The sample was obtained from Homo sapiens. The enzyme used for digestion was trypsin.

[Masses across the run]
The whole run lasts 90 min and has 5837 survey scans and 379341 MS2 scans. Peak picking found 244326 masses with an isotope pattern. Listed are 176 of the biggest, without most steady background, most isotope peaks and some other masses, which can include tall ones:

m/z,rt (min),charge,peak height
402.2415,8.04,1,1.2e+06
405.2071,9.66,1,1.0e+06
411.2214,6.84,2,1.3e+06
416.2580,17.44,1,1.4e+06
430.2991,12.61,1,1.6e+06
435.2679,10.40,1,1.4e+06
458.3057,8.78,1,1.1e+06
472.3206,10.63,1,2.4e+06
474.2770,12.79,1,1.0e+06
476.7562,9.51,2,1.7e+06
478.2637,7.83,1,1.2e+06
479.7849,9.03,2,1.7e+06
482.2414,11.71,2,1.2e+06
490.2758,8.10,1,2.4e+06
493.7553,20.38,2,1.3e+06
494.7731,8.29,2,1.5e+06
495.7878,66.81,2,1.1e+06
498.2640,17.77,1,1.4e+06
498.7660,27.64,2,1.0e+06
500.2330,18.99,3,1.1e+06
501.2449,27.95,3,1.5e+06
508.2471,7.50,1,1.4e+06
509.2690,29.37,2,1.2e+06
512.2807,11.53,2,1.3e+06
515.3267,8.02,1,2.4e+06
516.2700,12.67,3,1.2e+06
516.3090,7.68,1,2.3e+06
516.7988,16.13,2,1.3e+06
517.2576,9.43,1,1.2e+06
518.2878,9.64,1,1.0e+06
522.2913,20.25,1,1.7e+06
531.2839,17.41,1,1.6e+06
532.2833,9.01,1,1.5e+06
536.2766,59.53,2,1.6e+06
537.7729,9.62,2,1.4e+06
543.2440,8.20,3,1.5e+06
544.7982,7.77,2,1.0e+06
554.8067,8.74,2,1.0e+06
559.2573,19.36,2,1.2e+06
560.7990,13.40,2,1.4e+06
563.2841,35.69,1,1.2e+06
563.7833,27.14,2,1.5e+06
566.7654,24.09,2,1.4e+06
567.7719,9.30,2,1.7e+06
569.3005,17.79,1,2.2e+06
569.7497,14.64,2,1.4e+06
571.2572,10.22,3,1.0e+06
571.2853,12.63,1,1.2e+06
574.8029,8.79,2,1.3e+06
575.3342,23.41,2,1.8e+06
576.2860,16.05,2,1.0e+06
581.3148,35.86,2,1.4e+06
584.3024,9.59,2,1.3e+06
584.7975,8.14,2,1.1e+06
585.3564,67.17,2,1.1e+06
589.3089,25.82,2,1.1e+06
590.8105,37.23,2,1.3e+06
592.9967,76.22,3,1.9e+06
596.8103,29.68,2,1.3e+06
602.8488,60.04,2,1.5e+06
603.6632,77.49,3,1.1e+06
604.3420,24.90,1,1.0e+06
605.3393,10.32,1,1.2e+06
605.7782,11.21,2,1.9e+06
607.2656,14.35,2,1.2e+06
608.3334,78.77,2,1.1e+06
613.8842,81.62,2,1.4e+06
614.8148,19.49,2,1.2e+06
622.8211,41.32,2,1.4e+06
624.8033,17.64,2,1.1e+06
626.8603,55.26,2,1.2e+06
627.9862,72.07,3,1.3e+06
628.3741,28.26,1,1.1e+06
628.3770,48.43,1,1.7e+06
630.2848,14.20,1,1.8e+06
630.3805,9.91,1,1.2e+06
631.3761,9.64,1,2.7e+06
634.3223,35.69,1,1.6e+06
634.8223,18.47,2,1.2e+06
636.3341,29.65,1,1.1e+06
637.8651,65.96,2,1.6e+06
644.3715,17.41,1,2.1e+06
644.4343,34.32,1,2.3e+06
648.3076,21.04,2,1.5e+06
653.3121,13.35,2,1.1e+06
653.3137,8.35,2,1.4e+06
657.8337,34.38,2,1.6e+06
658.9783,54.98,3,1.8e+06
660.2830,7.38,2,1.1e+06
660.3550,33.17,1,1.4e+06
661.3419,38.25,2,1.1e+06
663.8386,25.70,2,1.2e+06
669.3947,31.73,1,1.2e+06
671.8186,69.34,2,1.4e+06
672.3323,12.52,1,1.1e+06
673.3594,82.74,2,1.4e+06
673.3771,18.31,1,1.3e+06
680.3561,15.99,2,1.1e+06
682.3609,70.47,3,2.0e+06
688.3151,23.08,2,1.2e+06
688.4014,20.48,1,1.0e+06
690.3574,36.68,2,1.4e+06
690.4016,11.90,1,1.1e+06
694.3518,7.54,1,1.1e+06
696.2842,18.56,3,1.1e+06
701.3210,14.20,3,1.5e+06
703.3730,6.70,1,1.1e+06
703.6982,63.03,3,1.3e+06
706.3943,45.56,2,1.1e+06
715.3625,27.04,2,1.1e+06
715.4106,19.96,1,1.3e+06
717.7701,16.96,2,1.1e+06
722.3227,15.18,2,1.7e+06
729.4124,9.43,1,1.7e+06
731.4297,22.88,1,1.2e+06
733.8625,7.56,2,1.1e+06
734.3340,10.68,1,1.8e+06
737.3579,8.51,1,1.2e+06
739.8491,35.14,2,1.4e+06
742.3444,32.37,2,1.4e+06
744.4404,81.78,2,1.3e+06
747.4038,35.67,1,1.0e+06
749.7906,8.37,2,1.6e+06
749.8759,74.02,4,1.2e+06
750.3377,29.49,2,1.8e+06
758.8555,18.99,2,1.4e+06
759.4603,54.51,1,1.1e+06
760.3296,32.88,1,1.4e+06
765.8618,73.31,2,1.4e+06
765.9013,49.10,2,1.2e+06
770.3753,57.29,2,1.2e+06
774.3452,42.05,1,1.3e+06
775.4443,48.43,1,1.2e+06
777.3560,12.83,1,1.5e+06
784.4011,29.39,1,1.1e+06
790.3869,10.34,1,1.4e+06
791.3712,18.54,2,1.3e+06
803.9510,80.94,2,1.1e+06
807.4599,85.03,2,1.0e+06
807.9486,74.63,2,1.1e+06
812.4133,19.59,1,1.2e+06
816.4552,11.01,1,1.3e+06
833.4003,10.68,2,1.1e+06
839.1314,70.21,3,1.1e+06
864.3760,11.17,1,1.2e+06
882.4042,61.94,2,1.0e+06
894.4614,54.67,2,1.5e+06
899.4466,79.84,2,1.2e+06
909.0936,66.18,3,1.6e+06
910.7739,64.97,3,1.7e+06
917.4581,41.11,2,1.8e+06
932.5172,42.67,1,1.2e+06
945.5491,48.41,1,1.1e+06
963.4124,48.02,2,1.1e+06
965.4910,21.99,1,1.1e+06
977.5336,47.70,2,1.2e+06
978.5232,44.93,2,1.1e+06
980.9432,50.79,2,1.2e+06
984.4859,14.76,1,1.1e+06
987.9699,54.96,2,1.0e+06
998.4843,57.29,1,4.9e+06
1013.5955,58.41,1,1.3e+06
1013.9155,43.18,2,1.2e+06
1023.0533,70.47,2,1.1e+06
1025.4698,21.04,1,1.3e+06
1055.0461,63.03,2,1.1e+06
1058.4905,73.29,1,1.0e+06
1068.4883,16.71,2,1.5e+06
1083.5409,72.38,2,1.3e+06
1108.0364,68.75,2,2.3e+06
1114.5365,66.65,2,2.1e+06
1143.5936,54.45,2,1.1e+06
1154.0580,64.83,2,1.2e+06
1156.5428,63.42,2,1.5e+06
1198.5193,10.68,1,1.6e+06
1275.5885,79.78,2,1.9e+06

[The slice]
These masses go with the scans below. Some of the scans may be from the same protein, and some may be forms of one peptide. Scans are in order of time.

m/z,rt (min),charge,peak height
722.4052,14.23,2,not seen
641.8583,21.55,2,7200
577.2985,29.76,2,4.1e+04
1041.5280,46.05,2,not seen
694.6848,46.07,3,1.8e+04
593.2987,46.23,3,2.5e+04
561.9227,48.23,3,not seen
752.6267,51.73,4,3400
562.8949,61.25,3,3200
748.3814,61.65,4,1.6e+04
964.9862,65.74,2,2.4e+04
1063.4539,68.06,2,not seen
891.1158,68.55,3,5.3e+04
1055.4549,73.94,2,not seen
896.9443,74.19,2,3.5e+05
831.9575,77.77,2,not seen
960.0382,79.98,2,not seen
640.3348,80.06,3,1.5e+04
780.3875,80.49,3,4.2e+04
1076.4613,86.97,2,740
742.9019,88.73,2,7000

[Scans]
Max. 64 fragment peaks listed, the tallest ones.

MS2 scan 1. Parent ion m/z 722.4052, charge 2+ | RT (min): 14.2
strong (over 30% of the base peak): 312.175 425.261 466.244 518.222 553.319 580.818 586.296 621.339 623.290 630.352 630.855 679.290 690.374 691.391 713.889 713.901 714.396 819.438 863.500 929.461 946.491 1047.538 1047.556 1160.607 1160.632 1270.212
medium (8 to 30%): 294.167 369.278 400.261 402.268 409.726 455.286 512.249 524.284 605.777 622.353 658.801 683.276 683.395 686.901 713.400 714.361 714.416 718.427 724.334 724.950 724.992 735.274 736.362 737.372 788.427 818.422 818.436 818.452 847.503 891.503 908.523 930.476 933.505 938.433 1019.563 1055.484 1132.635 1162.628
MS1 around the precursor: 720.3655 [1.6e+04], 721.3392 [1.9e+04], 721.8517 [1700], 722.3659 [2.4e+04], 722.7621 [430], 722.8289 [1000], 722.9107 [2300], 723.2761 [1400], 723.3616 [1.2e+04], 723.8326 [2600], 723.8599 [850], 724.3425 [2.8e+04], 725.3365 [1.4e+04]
Assignments:
294.167	y2-H2O
312.175	y2
409.726	y6++
425.261	y3
524.284	y8++
553.319	y4
580.818	y9++
621.339	y10-H2O++
630.352	y10++
686.901	y11++
690.374	y5
713.400	p-H2O++
713.901	p-NH3++
818.436	y6
891.503	b8
929.461	y7-NH3
946.491	y7
1019.563	b9
1047.538	y8
1132.635	b10
1160.632	y9
Proposed peptides: {"AIVITQQHQIHR": "firm, 99%"}
Protein: Nuclear receptor coactivator 5 (NCOA5, Q9HCD5)

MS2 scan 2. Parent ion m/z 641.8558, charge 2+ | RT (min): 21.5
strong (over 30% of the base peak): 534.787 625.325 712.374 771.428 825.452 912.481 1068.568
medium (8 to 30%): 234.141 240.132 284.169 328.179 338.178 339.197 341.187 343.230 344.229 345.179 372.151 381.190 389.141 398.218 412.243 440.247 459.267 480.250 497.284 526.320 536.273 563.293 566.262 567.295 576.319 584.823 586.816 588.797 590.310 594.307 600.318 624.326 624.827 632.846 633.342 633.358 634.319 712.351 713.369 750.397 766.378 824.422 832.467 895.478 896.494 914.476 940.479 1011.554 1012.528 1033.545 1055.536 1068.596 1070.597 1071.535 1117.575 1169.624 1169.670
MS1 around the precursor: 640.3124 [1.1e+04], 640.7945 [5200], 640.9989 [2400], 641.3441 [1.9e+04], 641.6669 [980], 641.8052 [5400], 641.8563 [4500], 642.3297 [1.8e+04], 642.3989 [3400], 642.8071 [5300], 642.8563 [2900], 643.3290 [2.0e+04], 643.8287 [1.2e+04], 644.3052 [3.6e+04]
Assignments:
284.169	y2
381.190	y3-NH3
398.218	y3
440.247	b5-H2O
480.250	y4-NH3
497.284	y4
534.787	y10++
576.319	y11-H2O++
632.846	p-H2O++
633.342	p-NH3++
712.374	y6
825.452	y7
895.478	y8-NH3
912.481	y8
1011.554	y9
1068.568	y10
1169.624	y11
Proposed peptides: {"LTGVSISQVNHK": "firm, 99%"}
Protein: Flotillin-1 (FLOT1, O75955)

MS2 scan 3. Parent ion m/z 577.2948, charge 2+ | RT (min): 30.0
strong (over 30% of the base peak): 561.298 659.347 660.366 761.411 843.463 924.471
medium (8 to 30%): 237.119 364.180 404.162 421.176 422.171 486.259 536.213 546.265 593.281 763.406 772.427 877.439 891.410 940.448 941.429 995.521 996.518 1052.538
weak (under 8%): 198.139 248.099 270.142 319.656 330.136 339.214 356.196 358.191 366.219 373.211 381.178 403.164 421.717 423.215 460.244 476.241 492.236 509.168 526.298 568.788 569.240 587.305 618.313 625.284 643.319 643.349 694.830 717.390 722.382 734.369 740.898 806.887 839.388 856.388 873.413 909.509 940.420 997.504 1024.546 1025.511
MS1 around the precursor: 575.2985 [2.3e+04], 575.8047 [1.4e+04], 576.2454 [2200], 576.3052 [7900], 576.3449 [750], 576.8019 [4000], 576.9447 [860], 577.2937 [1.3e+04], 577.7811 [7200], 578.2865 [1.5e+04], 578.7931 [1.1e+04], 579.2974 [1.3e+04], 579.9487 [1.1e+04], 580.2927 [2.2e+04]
Assignments:
330.136	y3-NH3
460.244	y4
561.298	y5
568.788	p-NH3++
643.349	y6-NH3
660.366	y6
761.411	y7
924.471	y8
995.521	y9
1052.538	y10
Proposed peptides: {"TGAYTVTLDGR": "firm, 99%"}
Protein: Flavin reductase (NADPH) (BLVRB, P30043)

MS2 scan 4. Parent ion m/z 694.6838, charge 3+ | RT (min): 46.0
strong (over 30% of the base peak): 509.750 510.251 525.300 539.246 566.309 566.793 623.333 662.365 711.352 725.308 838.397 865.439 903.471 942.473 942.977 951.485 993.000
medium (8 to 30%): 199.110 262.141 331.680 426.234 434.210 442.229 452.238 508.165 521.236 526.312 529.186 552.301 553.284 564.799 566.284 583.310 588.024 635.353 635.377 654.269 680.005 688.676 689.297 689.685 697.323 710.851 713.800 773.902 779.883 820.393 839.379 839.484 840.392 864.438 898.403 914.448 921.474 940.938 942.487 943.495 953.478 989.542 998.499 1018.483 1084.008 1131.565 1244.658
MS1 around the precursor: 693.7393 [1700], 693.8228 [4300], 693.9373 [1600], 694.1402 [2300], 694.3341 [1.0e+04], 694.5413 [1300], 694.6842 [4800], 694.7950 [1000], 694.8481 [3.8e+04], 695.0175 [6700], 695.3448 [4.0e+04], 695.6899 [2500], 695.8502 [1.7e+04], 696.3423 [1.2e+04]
Assignments:
199.110	b2
331.680	b7++
426.234	b5
452.238	b10++
508.165	DYDN internal
509.750	b11++
510.251	b11++ 13C
521.236	y4-H2O
525.300	b6
539.246	y4
566.284	b12++
583.310	PSGDII internal
654.269	y5
662.365	b7
688.676	p-H2O+++
710.851	y13++
725.308	y6
820.393	y7-H2O
838.397	y7
864.438	y16++
903.471	b10
942.473	y18++
942.977	y18++ 13C
951.485	y8
993.000	y19++
1018.483	b11
1131.565	b12
1244.658	b13
Proposed peptides: {"PTGVAVHPSGDIIIADYDNK": "firm, 99%"}
Protein: Tripartite motif-containing protein 2 (TRIM2, Q9C040)

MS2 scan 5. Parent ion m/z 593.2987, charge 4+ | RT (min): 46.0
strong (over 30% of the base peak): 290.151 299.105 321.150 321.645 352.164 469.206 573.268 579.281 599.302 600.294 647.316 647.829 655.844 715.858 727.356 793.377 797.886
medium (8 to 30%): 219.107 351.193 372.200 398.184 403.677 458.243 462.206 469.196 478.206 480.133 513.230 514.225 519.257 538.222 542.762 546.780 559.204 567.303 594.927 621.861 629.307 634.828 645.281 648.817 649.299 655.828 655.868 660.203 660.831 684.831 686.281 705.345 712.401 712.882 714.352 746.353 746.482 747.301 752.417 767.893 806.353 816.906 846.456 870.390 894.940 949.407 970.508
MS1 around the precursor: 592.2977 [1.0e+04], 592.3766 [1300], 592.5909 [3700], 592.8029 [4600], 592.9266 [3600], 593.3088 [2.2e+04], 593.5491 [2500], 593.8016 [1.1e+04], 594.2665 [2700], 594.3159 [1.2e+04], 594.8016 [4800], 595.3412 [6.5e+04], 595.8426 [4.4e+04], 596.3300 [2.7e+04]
Assignments:
290.151	b3
542.762	y9++
573.268	b6-NH3
599.302	y10++
655.844	y11++
712.401	y12++
767.893	y13-H2O++
Proposed peptides: {"FAAVNSNNEIIITDFHNHSVK": "good, 90%"}
Protein: Tripartite motif-containing protein 2 (TRIM2, Q9C040)

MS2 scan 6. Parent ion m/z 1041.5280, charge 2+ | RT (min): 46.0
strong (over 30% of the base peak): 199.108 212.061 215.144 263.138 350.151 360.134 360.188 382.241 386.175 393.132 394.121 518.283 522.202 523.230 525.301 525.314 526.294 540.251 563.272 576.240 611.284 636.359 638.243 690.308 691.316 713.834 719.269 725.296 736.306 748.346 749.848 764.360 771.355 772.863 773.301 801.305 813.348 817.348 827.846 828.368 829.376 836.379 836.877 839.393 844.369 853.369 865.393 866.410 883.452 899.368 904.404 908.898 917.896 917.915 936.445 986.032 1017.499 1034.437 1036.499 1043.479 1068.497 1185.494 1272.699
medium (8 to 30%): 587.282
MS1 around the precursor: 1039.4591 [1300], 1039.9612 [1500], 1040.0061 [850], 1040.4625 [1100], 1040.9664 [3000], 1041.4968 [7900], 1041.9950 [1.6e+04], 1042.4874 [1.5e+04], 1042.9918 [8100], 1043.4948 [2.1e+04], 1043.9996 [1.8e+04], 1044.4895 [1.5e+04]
Assignments:
199.108	b2
525.301	b6
725.296	y6
Proposed peptides: {"PTGVAVHPSGDIIIADYDNK": "speculative, 30%", "WAGAASSGELSFSLRTNATR": "speculative, 25%", "something unlisted": "tentative, 45%"}
Another sequence also explains some of the peaks.
Protein: Tripartite motif-containing protein 2 (TRIM2, Q9C040), if the peptide is right

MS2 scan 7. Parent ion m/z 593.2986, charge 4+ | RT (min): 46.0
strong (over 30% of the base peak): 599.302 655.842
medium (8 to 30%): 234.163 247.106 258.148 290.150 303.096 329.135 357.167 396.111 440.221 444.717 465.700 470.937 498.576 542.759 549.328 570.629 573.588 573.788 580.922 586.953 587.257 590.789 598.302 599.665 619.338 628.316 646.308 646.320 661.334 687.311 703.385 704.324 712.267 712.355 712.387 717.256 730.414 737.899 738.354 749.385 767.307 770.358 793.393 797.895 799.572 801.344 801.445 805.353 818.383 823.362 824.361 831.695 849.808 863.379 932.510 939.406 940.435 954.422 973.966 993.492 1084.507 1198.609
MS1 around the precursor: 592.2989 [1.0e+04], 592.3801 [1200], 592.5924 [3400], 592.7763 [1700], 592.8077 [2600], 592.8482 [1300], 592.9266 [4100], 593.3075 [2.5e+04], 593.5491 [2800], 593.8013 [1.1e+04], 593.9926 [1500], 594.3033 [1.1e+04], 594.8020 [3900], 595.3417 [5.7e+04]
Same precursor as scan 5 and at about the same time. Shared peaks include that scan's b3, y9++, y10++, y11++ and y12++.
Assignments:
290.150	b3
542.759	y9++
590.789	y10-NH3++
599.302	y10++
655.842	y11++
661.334	y17+++
687.311	b7-NH3
703.385	y12-H2O++
704.324	b7
712.387	y12++
801.344	b8-NH3
818.383	b8
1084.507	y9
Proposed peptides: {"FAAVNSNNEIIITDFHNHSVK": "good, 90%"}
Protein: Tripartite motif-containing protein 2 (TRIM2, Q9C040)

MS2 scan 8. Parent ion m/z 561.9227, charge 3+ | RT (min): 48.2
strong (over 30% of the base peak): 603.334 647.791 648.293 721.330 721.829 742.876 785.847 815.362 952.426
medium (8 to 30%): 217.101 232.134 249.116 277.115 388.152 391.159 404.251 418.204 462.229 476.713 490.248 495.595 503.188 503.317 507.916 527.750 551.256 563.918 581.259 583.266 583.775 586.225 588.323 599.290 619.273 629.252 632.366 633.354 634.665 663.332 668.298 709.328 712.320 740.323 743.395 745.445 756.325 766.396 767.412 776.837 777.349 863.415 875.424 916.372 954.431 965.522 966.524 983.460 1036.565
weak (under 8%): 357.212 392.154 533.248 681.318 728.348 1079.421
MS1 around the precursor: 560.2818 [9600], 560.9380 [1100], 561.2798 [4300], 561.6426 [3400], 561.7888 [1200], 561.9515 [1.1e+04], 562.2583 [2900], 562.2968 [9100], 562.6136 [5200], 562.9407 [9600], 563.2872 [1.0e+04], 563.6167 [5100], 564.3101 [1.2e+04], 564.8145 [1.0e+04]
Assignments:
391.159	FEN internal
418.204	y4
476.713	y8++
581.259	y5
583.266	y10++
647.791	y11++
648.293	y11++ 13C
668.298	y6
712.320	y12-H2O++
721.330	y12++
721.829	y12++ 13C
776.837	y13-H2O++
777.349	y13-NH3++
785.847	y13++
815.362	y7
952.426	y8
Proposed peptides: {"IEFENVHFSYADGR": "firm, 99%"}
Protein: ATP-binding cassette sub-family B member 6 (ABCB6, Q9NP58)

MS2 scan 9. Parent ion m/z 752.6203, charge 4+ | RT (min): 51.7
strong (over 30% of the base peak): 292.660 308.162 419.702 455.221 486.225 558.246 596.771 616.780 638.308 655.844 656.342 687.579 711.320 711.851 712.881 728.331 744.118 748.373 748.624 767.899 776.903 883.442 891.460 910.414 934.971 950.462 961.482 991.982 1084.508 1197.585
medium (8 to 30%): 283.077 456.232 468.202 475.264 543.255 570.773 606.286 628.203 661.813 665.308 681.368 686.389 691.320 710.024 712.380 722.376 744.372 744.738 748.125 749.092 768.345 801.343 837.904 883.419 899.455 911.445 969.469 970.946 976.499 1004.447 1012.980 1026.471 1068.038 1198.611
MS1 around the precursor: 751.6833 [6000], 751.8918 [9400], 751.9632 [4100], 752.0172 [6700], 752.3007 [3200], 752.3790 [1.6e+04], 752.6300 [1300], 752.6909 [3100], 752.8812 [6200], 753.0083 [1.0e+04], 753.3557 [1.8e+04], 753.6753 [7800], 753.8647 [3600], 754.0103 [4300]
Relative to scan 7, this peptide measures about 637.29 Da heavier. Shared peaks include scan 7's y9, y11++ and y12++.
Assignments:
292.660	y5++
419.702	b8-H2O++
455.221	b9-H2O++
475.264	y12+++
570.773	b11++
638.308	b6
655.844	y11++
712.380	y12++
728.331	b14++
748.125	p-H2O++++
748.373	p-NH3++++
748.624	p-NH3++++ 13C
767.899	y13-H2O++
768.345	b7-NH3
776.903	y13++
910.414	b9-NH3
911.445	y25+++
1068.038	y19-NH3++
1084.508	y9
1197.585	y10
Proposed peptides: {"QFAGPHFAAVNSNNEIIITDFHNHSVK": "good, 90%"}
Protein: Tripartite motif-containing protein 2 (TRIM2, Q9C040)

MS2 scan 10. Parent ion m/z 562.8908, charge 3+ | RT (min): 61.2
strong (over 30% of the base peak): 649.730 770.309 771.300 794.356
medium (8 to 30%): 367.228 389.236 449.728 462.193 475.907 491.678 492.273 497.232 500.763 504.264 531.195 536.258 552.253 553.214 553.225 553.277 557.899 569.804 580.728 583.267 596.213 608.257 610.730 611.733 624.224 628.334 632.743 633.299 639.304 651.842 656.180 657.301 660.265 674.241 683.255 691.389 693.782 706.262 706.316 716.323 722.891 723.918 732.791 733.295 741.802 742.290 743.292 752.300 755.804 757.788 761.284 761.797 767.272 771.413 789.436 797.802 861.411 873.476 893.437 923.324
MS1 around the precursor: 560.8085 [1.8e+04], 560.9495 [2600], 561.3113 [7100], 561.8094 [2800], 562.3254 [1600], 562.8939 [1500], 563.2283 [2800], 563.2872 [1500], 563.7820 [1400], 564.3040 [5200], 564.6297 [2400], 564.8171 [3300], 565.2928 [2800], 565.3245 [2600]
Assignments: none made
Proposed peptides: unassigned

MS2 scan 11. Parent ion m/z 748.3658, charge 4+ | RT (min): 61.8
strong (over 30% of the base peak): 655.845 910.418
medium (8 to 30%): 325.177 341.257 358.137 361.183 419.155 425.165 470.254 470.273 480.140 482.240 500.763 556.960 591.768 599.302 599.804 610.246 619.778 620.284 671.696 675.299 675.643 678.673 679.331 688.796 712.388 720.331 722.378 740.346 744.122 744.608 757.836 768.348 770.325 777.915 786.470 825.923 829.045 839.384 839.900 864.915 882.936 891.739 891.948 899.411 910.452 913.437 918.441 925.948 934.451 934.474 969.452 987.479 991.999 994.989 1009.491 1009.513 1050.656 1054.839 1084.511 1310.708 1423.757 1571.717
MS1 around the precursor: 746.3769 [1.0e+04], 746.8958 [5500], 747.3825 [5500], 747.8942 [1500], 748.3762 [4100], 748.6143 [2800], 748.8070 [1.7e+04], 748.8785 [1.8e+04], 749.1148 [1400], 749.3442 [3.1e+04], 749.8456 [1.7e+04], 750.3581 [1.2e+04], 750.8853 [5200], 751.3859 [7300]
Against scan 9, this peptide measures about 17.02 Da lighter. Recurring here: scan 9's y9, y11++ and y12++.
Assignments:
358.137	NNE internal
470.273	y4
599.302	y10++
599.804	y10++ 13C
655.845	y11++
712.388	y12++
744.122	p-NH3++++
768.348	b7
839.384	b8
910.418	b9
925.948	y16-NH3++
934.474	y16++
1009.491	b10
1084.511	y9
1310.708	y11
1423.757	y12
Proposed peptides: {"(pyro)-QFAGPHFAAVNSNNEIIITDFHNHSVK": "good, 90%"}
Protein: Tripartite motif-containing protein 2 (TRIM2, Q9C040)

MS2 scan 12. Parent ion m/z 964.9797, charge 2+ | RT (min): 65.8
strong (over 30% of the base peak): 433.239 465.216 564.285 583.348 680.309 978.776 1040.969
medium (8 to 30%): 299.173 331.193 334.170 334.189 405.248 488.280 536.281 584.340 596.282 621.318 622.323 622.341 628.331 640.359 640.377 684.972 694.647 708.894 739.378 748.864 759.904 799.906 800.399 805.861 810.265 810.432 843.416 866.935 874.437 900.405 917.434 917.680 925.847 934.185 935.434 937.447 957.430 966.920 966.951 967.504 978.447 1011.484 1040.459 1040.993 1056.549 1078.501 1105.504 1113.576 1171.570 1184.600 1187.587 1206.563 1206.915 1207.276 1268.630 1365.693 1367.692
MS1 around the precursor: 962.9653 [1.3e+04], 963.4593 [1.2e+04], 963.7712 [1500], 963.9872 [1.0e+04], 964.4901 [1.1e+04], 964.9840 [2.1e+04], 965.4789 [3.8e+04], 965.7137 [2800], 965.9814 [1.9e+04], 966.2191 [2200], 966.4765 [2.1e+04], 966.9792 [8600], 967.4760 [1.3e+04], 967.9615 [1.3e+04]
Assignments:
334.170	b3
405.248	a4
433.239	b4
564.285	b5
621.318	y6
748.864	y14++
759.904	b14++
810.432	b15++
874.437	b17++
1171.570	y11
1268.630	y12
1365.693	y13
Proposed peptides: {"YVAVMPPHIGDQPLTGAY": "firm, 99%"}
Protein: Flavin reductase (NADPH) (BLVRB, P30043)

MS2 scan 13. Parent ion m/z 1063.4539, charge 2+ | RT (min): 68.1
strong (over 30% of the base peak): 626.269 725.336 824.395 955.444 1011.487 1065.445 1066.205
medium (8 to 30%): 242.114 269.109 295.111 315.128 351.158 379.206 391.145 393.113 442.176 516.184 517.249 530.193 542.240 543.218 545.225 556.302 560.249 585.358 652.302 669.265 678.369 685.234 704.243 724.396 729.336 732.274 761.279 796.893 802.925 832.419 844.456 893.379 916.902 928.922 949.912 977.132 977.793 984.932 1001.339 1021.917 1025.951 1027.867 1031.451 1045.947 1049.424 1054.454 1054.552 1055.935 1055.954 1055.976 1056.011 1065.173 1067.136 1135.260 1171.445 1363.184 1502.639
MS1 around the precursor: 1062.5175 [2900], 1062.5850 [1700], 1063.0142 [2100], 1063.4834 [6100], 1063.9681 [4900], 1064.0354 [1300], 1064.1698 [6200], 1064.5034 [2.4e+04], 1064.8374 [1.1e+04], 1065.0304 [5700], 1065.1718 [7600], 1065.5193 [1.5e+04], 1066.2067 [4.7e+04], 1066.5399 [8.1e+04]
Assignments:
295.111	b2
315.128	NEA internal
442.176	b3
543.218	b4
626.269	y5
685.234	b5-H2O
725.336	y6
824.395	y7
955.444	y8
1031.451	p-CH4SO++
1054.454	p-H2O++
1171.445	b10
Proposed peptides: {"M(ox)FFTC(cam)GPNEAMVVSGFC(cam)R": "good, 90%"}
Protein: Flotillin-1 (FLOT1, O75955)

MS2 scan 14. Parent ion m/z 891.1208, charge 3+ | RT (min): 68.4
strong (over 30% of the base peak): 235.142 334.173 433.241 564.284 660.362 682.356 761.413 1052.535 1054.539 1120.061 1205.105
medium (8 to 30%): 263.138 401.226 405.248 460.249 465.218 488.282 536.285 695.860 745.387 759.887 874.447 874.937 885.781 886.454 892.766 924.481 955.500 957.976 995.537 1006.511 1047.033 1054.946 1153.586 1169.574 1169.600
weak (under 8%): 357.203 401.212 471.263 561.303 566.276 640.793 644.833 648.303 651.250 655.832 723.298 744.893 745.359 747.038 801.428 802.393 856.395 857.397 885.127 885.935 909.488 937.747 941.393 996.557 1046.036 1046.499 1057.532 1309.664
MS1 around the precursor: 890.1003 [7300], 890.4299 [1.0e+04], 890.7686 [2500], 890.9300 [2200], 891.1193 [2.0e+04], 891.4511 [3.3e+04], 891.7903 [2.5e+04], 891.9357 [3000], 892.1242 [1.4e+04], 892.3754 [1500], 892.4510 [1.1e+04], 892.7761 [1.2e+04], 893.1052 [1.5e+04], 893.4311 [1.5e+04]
Relative to scan 12, this peptide measures about 742.40 Da heavier. The peaks in common include scan 12's b3, b4, b5, b14++ and b17++. Moved by the same mass, divided by the ion's charge: scan 12's y14++ to 1120.061 (y21++ here).
Assignments:
235.142	a2
263.138	b2
334.173	b3
405.248	a4
433.241	b4
460.249	y4
536.285	a5
561.303	y5
564.284	b5
660.362	y6
682.356	y13++
759.887	b14++
761.413	y7
874.447	b17++
885.127	p-H2O+++
924.481	y8
1006.511	b19++
1046.036	y20-NH3++
1047.033	b20-H2O++
1052.535	y10
1054.539	y20++
1120.061	y21++
1153.586	y11
1169.600	y22++
1205.105	y23++
Proposed peptides: {"YVAVMPPHIGDQPLTGAYTVTLDGR": "firm, 99%"}
Protein: Flavin reductase (NADPH) (BLVRB, P30043)

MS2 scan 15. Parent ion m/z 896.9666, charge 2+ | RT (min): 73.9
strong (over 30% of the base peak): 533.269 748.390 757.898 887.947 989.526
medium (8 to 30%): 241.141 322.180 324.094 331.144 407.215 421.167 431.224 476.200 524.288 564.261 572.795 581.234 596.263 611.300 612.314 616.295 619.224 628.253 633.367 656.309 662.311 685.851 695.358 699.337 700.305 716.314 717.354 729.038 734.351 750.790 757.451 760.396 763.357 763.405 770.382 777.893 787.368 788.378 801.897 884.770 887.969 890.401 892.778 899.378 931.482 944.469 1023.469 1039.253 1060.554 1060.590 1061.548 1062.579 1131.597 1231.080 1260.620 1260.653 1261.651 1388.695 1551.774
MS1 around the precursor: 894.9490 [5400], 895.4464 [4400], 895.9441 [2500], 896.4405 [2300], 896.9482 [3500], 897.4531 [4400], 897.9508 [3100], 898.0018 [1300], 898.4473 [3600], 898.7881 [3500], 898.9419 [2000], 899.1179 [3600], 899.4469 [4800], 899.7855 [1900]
Assignments:
421.167	YQE internal
533.269	b4
633.367	y5
662.311	b5
685.851	y12-H2O++
716.314	b6-NH3
748.390	y6
787.368	b7-NH3
887.947	p-H2O++
989.526	y8
1060.554	y9
1061.548	y9 13C
1131.597	y10
1260.653	y11
1261.651	y11 13C
1388.695	y12
1551.774	y13
Proposed peptides: {"QLYQEAAQLDMLLEK": "firm, 99%"}
Protein: Flotillin-1 (FLOT1, O75955)

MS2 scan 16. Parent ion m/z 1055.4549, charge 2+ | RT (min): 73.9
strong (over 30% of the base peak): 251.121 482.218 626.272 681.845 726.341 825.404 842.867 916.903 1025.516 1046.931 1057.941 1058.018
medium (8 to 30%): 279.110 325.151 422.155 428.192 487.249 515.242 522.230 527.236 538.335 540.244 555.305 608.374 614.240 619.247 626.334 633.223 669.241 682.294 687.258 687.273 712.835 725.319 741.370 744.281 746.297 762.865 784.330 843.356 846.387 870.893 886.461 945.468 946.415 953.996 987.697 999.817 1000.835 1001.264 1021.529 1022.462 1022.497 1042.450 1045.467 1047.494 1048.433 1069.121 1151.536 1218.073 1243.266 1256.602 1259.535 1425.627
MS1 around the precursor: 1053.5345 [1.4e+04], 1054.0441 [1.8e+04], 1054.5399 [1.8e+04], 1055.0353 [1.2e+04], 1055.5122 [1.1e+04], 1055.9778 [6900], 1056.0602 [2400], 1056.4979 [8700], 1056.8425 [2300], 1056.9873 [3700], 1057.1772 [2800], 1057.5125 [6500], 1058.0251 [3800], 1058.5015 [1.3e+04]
Assignments:
251.121	a2
482.218	y3
527.236	b4
626.272	y5
669.241	b5-H2O
687.258	b5
744.281	b6
842.867	y15++
1046.931	p-NH3++
Proposed peptides: {"MFFTC(cam)GPNEAMVVSGFC(cam)R": "good, 90%"}
Protein: Flotillin-1 (FLOT1, O75955)

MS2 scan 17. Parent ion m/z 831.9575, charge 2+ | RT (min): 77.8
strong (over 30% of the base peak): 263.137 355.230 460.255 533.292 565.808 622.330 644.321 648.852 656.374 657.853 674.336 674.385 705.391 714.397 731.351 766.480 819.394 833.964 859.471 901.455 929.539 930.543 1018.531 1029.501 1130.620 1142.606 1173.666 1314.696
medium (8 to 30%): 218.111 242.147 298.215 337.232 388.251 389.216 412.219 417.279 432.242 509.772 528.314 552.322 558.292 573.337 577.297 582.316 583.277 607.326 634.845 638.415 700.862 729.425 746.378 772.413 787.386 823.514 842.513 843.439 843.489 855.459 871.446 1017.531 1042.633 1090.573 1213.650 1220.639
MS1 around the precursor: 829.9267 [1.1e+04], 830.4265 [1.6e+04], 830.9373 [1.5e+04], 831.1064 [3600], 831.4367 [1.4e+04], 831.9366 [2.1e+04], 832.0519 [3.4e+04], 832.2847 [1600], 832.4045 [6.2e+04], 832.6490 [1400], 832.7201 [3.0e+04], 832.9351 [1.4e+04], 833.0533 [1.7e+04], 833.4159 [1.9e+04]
Assignments:
218.111	y2
298.215	b3
432.242	y4
533.292	y5
573.337	b6
656.374	b7-H2O
674.385	b7
859.471	b9
1017.531	b11
1090.573	y11
1130.620	b12
1213.650	b13-H2O
1314.696	b14-H2O
Proposed peptides: {"IAIFGATGQTGLTTLAQ": "firm, 99%"}
Protein: Flavin reductase (NADPH) (BLVRB, P30043)

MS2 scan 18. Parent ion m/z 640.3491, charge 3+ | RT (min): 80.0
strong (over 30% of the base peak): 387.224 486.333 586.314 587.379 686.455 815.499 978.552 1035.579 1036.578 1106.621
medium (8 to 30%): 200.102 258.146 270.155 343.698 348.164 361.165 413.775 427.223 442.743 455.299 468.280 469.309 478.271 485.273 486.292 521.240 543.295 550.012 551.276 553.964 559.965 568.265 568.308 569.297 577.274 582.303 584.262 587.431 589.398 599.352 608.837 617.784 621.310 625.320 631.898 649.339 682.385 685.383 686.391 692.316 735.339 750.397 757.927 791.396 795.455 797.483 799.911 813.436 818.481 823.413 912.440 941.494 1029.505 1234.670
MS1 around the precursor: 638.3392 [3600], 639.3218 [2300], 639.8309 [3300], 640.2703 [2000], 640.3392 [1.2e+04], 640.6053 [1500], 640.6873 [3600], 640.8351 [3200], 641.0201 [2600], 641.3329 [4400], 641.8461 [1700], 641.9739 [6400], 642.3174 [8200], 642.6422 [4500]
Assignments:
200.102	AQ internal
387.224	b4
427.223	QAVQ internal
469.309	y4-NH3
486.333	y4
568.308	b6-H2O
569.297	b6-NH3
586.314	b6
587.379	y5
608.837	y11-H2O++
685.383	b7
686.455	y6
757.927	y14-H2O++
797.483	y7-H2O
813.436	b8
815.499	y7
941.494	b10
978.552	y8
1035.579	y9
1036.578	y9 13C
1106.621	y10
1234.670	y11
Proposed peptides: {"TTLAQAVQAGYEVTVLVR": "firm, 99%"}
Protein: Flavin reductase (NADPH) (BLVRB, P30043)

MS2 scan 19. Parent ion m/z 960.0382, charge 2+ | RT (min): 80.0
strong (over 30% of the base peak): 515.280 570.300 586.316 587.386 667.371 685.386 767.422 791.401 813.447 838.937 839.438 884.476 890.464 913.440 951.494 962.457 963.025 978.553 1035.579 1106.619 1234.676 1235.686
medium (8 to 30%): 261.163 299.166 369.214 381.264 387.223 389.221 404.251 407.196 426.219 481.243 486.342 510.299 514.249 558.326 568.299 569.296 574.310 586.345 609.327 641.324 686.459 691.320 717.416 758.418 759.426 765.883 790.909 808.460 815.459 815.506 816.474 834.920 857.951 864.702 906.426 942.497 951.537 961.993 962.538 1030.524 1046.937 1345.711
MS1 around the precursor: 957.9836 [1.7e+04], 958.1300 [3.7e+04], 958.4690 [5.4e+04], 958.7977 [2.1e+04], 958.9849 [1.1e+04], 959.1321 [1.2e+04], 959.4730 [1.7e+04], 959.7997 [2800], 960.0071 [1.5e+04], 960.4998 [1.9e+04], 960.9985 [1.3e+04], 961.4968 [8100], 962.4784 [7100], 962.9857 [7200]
Same neutral mass as scan 18, in a different charge state and at about the same time. Shared peaks include that scan's y4, y5, y6, y7, y8, y9, y10 and y11.
Assignments:
369.214	b4-H2O
387.223	b4
486.342	y4
515.280	b5
558.326	a6
568.299	b6-H2O
569.296	b6-NH3
586.316	b6
587.386	y5
609.327	y11-NH3++
667.371	y12++
685.386	b7
686.459	y6
758.418	y14-NH3++
813.447	b8
815.506	y7
884.476	b9
978.553	y8
1035.579	y9
1106.619	y10
1234.676	y11
1235.686	y11 13C
Proposed peptides: {"TTLAQAVQAGYEVTVLVR": "firm, 99%"}
Protein: Flavin reductase (NADPH) (BLVRB, P30043)

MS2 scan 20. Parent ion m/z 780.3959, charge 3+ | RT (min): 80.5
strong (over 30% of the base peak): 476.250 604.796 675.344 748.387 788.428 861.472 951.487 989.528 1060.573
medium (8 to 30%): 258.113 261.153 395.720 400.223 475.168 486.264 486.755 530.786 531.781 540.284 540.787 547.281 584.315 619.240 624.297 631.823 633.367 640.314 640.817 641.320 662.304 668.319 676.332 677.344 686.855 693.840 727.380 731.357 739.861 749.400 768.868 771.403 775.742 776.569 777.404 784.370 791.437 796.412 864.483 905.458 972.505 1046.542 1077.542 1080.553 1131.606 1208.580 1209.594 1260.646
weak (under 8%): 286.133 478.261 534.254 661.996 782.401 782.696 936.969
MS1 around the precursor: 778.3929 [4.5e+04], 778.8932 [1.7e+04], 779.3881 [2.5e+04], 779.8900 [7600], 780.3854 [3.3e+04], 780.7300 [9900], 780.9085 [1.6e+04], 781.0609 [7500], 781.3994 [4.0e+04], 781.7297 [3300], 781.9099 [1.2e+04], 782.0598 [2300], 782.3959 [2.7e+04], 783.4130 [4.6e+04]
Compared with scan 15, this peptide measures about 546.25 Da heavier. The peaks in common include that scan's y5, y6, y8, y9, y10 and y11. Shifted by that mass: scan 15's b5 to 1208.580 (b10 here).
Assignments:
400.223	b4
476.250	b8++
486.264	y8-H2O++
486.755	y8-NH3++
530.786	y9++
534.254	LYQE internal
540.284	b9++
547.281	b5
604.796	b10++
633.367	y5
640.314	b11++
675.344	b6
731.357	y6-NH3
739.861	b13++
748.387	y6
771.403	b7-NH3
788.428	b7
796.412	b14++
861.472	y7
951.487	b8
972.505	y8-NH3
989.528	y8
1060.573	y9
1131.606	y10
1208.580	b10
1260.646	y11
Proposed peptides: {"KAEAFQLYQEAAQLDMLLEK": "firm, 99%"}
Protein: Flotillin-1 (FLOT1, O75955)

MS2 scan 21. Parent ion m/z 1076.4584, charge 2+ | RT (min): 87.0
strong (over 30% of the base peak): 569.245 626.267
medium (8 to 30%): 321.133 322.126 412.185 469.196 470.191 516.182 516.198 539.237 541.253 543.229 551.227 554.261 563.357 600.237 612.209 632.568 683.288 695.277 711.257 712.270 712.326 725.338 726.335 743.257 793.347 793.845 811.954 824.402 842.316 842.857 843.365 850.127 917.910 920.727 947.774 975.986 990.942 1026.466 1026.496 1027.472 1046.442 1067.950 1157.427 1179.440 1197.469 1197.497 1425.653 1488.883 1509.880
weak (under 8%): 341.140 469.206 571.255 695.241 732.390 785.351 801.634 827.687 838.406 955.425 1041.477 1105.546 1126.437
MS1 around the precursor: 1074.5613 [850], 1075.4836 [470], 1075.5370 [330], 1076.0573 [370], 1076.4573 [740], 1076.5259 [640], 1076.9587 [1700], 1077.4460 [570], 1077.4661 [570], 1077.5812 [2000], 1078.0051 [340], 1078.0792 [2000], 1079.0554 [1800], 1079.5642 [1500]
Relative to scan 16, the neutral mass is about 42.01 Da heavier. Recurring here: scan 16's y5 and y15++. Shifted by that mass: that scan's b4 to 569.245.
Assignments:
321.133	b2
412.185	PNEA internal
539.237	y4
551.227	b4-H2O
569.245	b4
626.267	y5
711.257	b5-H2O
712.326	y13++
725.338	y6
824.402	y7
842.857	y15++
843.365	y15++ 13C
1026.496	y9
1067.950	p-NH3++
1126.437	b9
1179.440	b10-H2O
1197.469	b10
Proposed peptides: {"(ac)-MFFTC(cam)GPNEAMVVSGFC(cam)R": "firm, 99%"}
Protein: Flotillin-1 (FLOT1, O75955)

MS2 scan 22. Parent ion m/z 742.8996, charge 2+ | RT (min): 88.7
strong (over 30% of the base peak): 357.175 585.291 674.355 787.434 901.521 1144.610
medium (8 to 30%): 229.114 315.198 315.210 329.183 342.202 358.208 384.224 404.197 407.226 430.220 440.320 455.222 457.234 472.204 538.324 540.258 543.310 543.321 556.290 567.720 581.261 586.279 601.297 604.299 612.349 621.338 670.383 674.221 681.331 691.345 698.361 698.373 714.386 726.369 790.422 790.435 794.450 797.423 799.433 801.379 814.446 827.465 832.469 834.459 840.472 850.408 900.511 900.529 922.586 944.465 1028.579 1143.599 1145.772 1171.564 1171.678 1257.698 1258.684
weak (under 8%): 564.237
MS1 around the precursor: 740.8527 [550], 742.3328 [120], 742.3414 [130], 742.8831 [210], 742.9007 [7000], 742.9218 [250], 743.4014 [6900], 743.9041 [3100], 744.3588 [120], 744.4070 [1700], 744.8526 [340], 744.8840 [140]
Assignments:
229.114	b2
315.198	y3
342.202	b3
357.175	LDQ internal
457.234	b4
543.310	y5
585.291	b5
674.355	y6
698.373	b6
787.434	y7
900.529	y8
1028.579	y9
1143.599	y10
Proposed peptides: {"DLLDQILMLDPAK": "firm, 99%"}
Protein: Serine/threonine-protein kinase PRP4 homolog (PRP4K, Q13523)

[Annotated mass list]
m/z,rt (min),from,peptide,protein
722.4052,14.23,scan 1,AIVITQQHQIHR,NCOA5
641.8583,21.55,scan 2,LTGVSISQVNHK,FLOT1
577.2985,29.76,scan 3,TGAYTVTLDGR,BLVRB
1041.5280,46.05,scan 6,PTGVAVHPSGDIIIADYDNK (only a guess),"TRIM2, if the peptide is right"
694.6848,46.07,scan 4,PTGVAVHPSGDIIIADYDNK,TRIM2
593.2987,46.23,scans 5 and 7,FAAVNSNNEIIITDFHNHSVK,TRIM2
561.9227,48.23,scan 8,IEFENVHFSYADGR,ABCB6
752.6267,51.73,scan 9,QFAGPHFAAVNSNNEIIITDFHNHSVK,TRIM2
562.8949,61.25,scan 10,unlabelled,-
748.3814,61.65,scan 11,(pyro)-QFAGPHFAAVNSNNEIIITDFHNHSVK,TRIM2
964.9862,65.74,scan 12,YVAVMPPHIGDQPLTGAY,BLVRB
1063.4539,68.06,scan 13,M(ox)FFTC(cam)GPNEAMVVSGFC(cam)R,FLOT1
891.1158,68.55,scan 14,YVAVMPPHIGDQPLTGAYTVTLDGR,BLVRB
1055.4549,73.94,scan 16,MFFTC(cam)GPNEAMVVSGFC(cam)R,FLOT1
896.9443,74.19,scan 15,QLYQEAAQLDMLLEK,FLOT1
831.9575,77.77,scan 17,IAIFGATGQTGLTTLAQ,BLVRB
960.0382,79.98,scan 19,TTLAQAVQAGYEVTVLVR,BLVRB
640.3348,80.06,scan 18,TTLAQAVQAGYEVTVLVR,BLVRB
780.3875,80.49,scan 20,KAEAFQLYQEAAQLDMLLEK,FLOT1
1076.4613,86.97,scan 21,(ac)-MFFTC(cam)GPNEAMVVSGFC(cam)R,FLOT1
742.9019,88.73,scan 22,DLLDQILMLDPAK,PRP4K

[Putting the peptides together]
- Scans 2, 13, 15, 16, 20 and 21: 4 peptides of Flotillin-1 (FLOT1, O75955). These scans cover residues 1-18, 341-360 and 411-422 of its 427 residues.
- Scans 3, 12, 14, 17, 18 and 19: 5 peptides of Flavin reductase (NADPH) (BLVRB, P30043). These scans cover residues 6-35 and 146-170 of its 206 residues.
- Scans 4, 5, 7, 9 and 11: 3 peptides of Tripartite motif-containing protein 2 (TRIM2, Q9C040). These scans cover residues 536-555 and 621-647 of its 744 residues. Scan 6 may belong here too.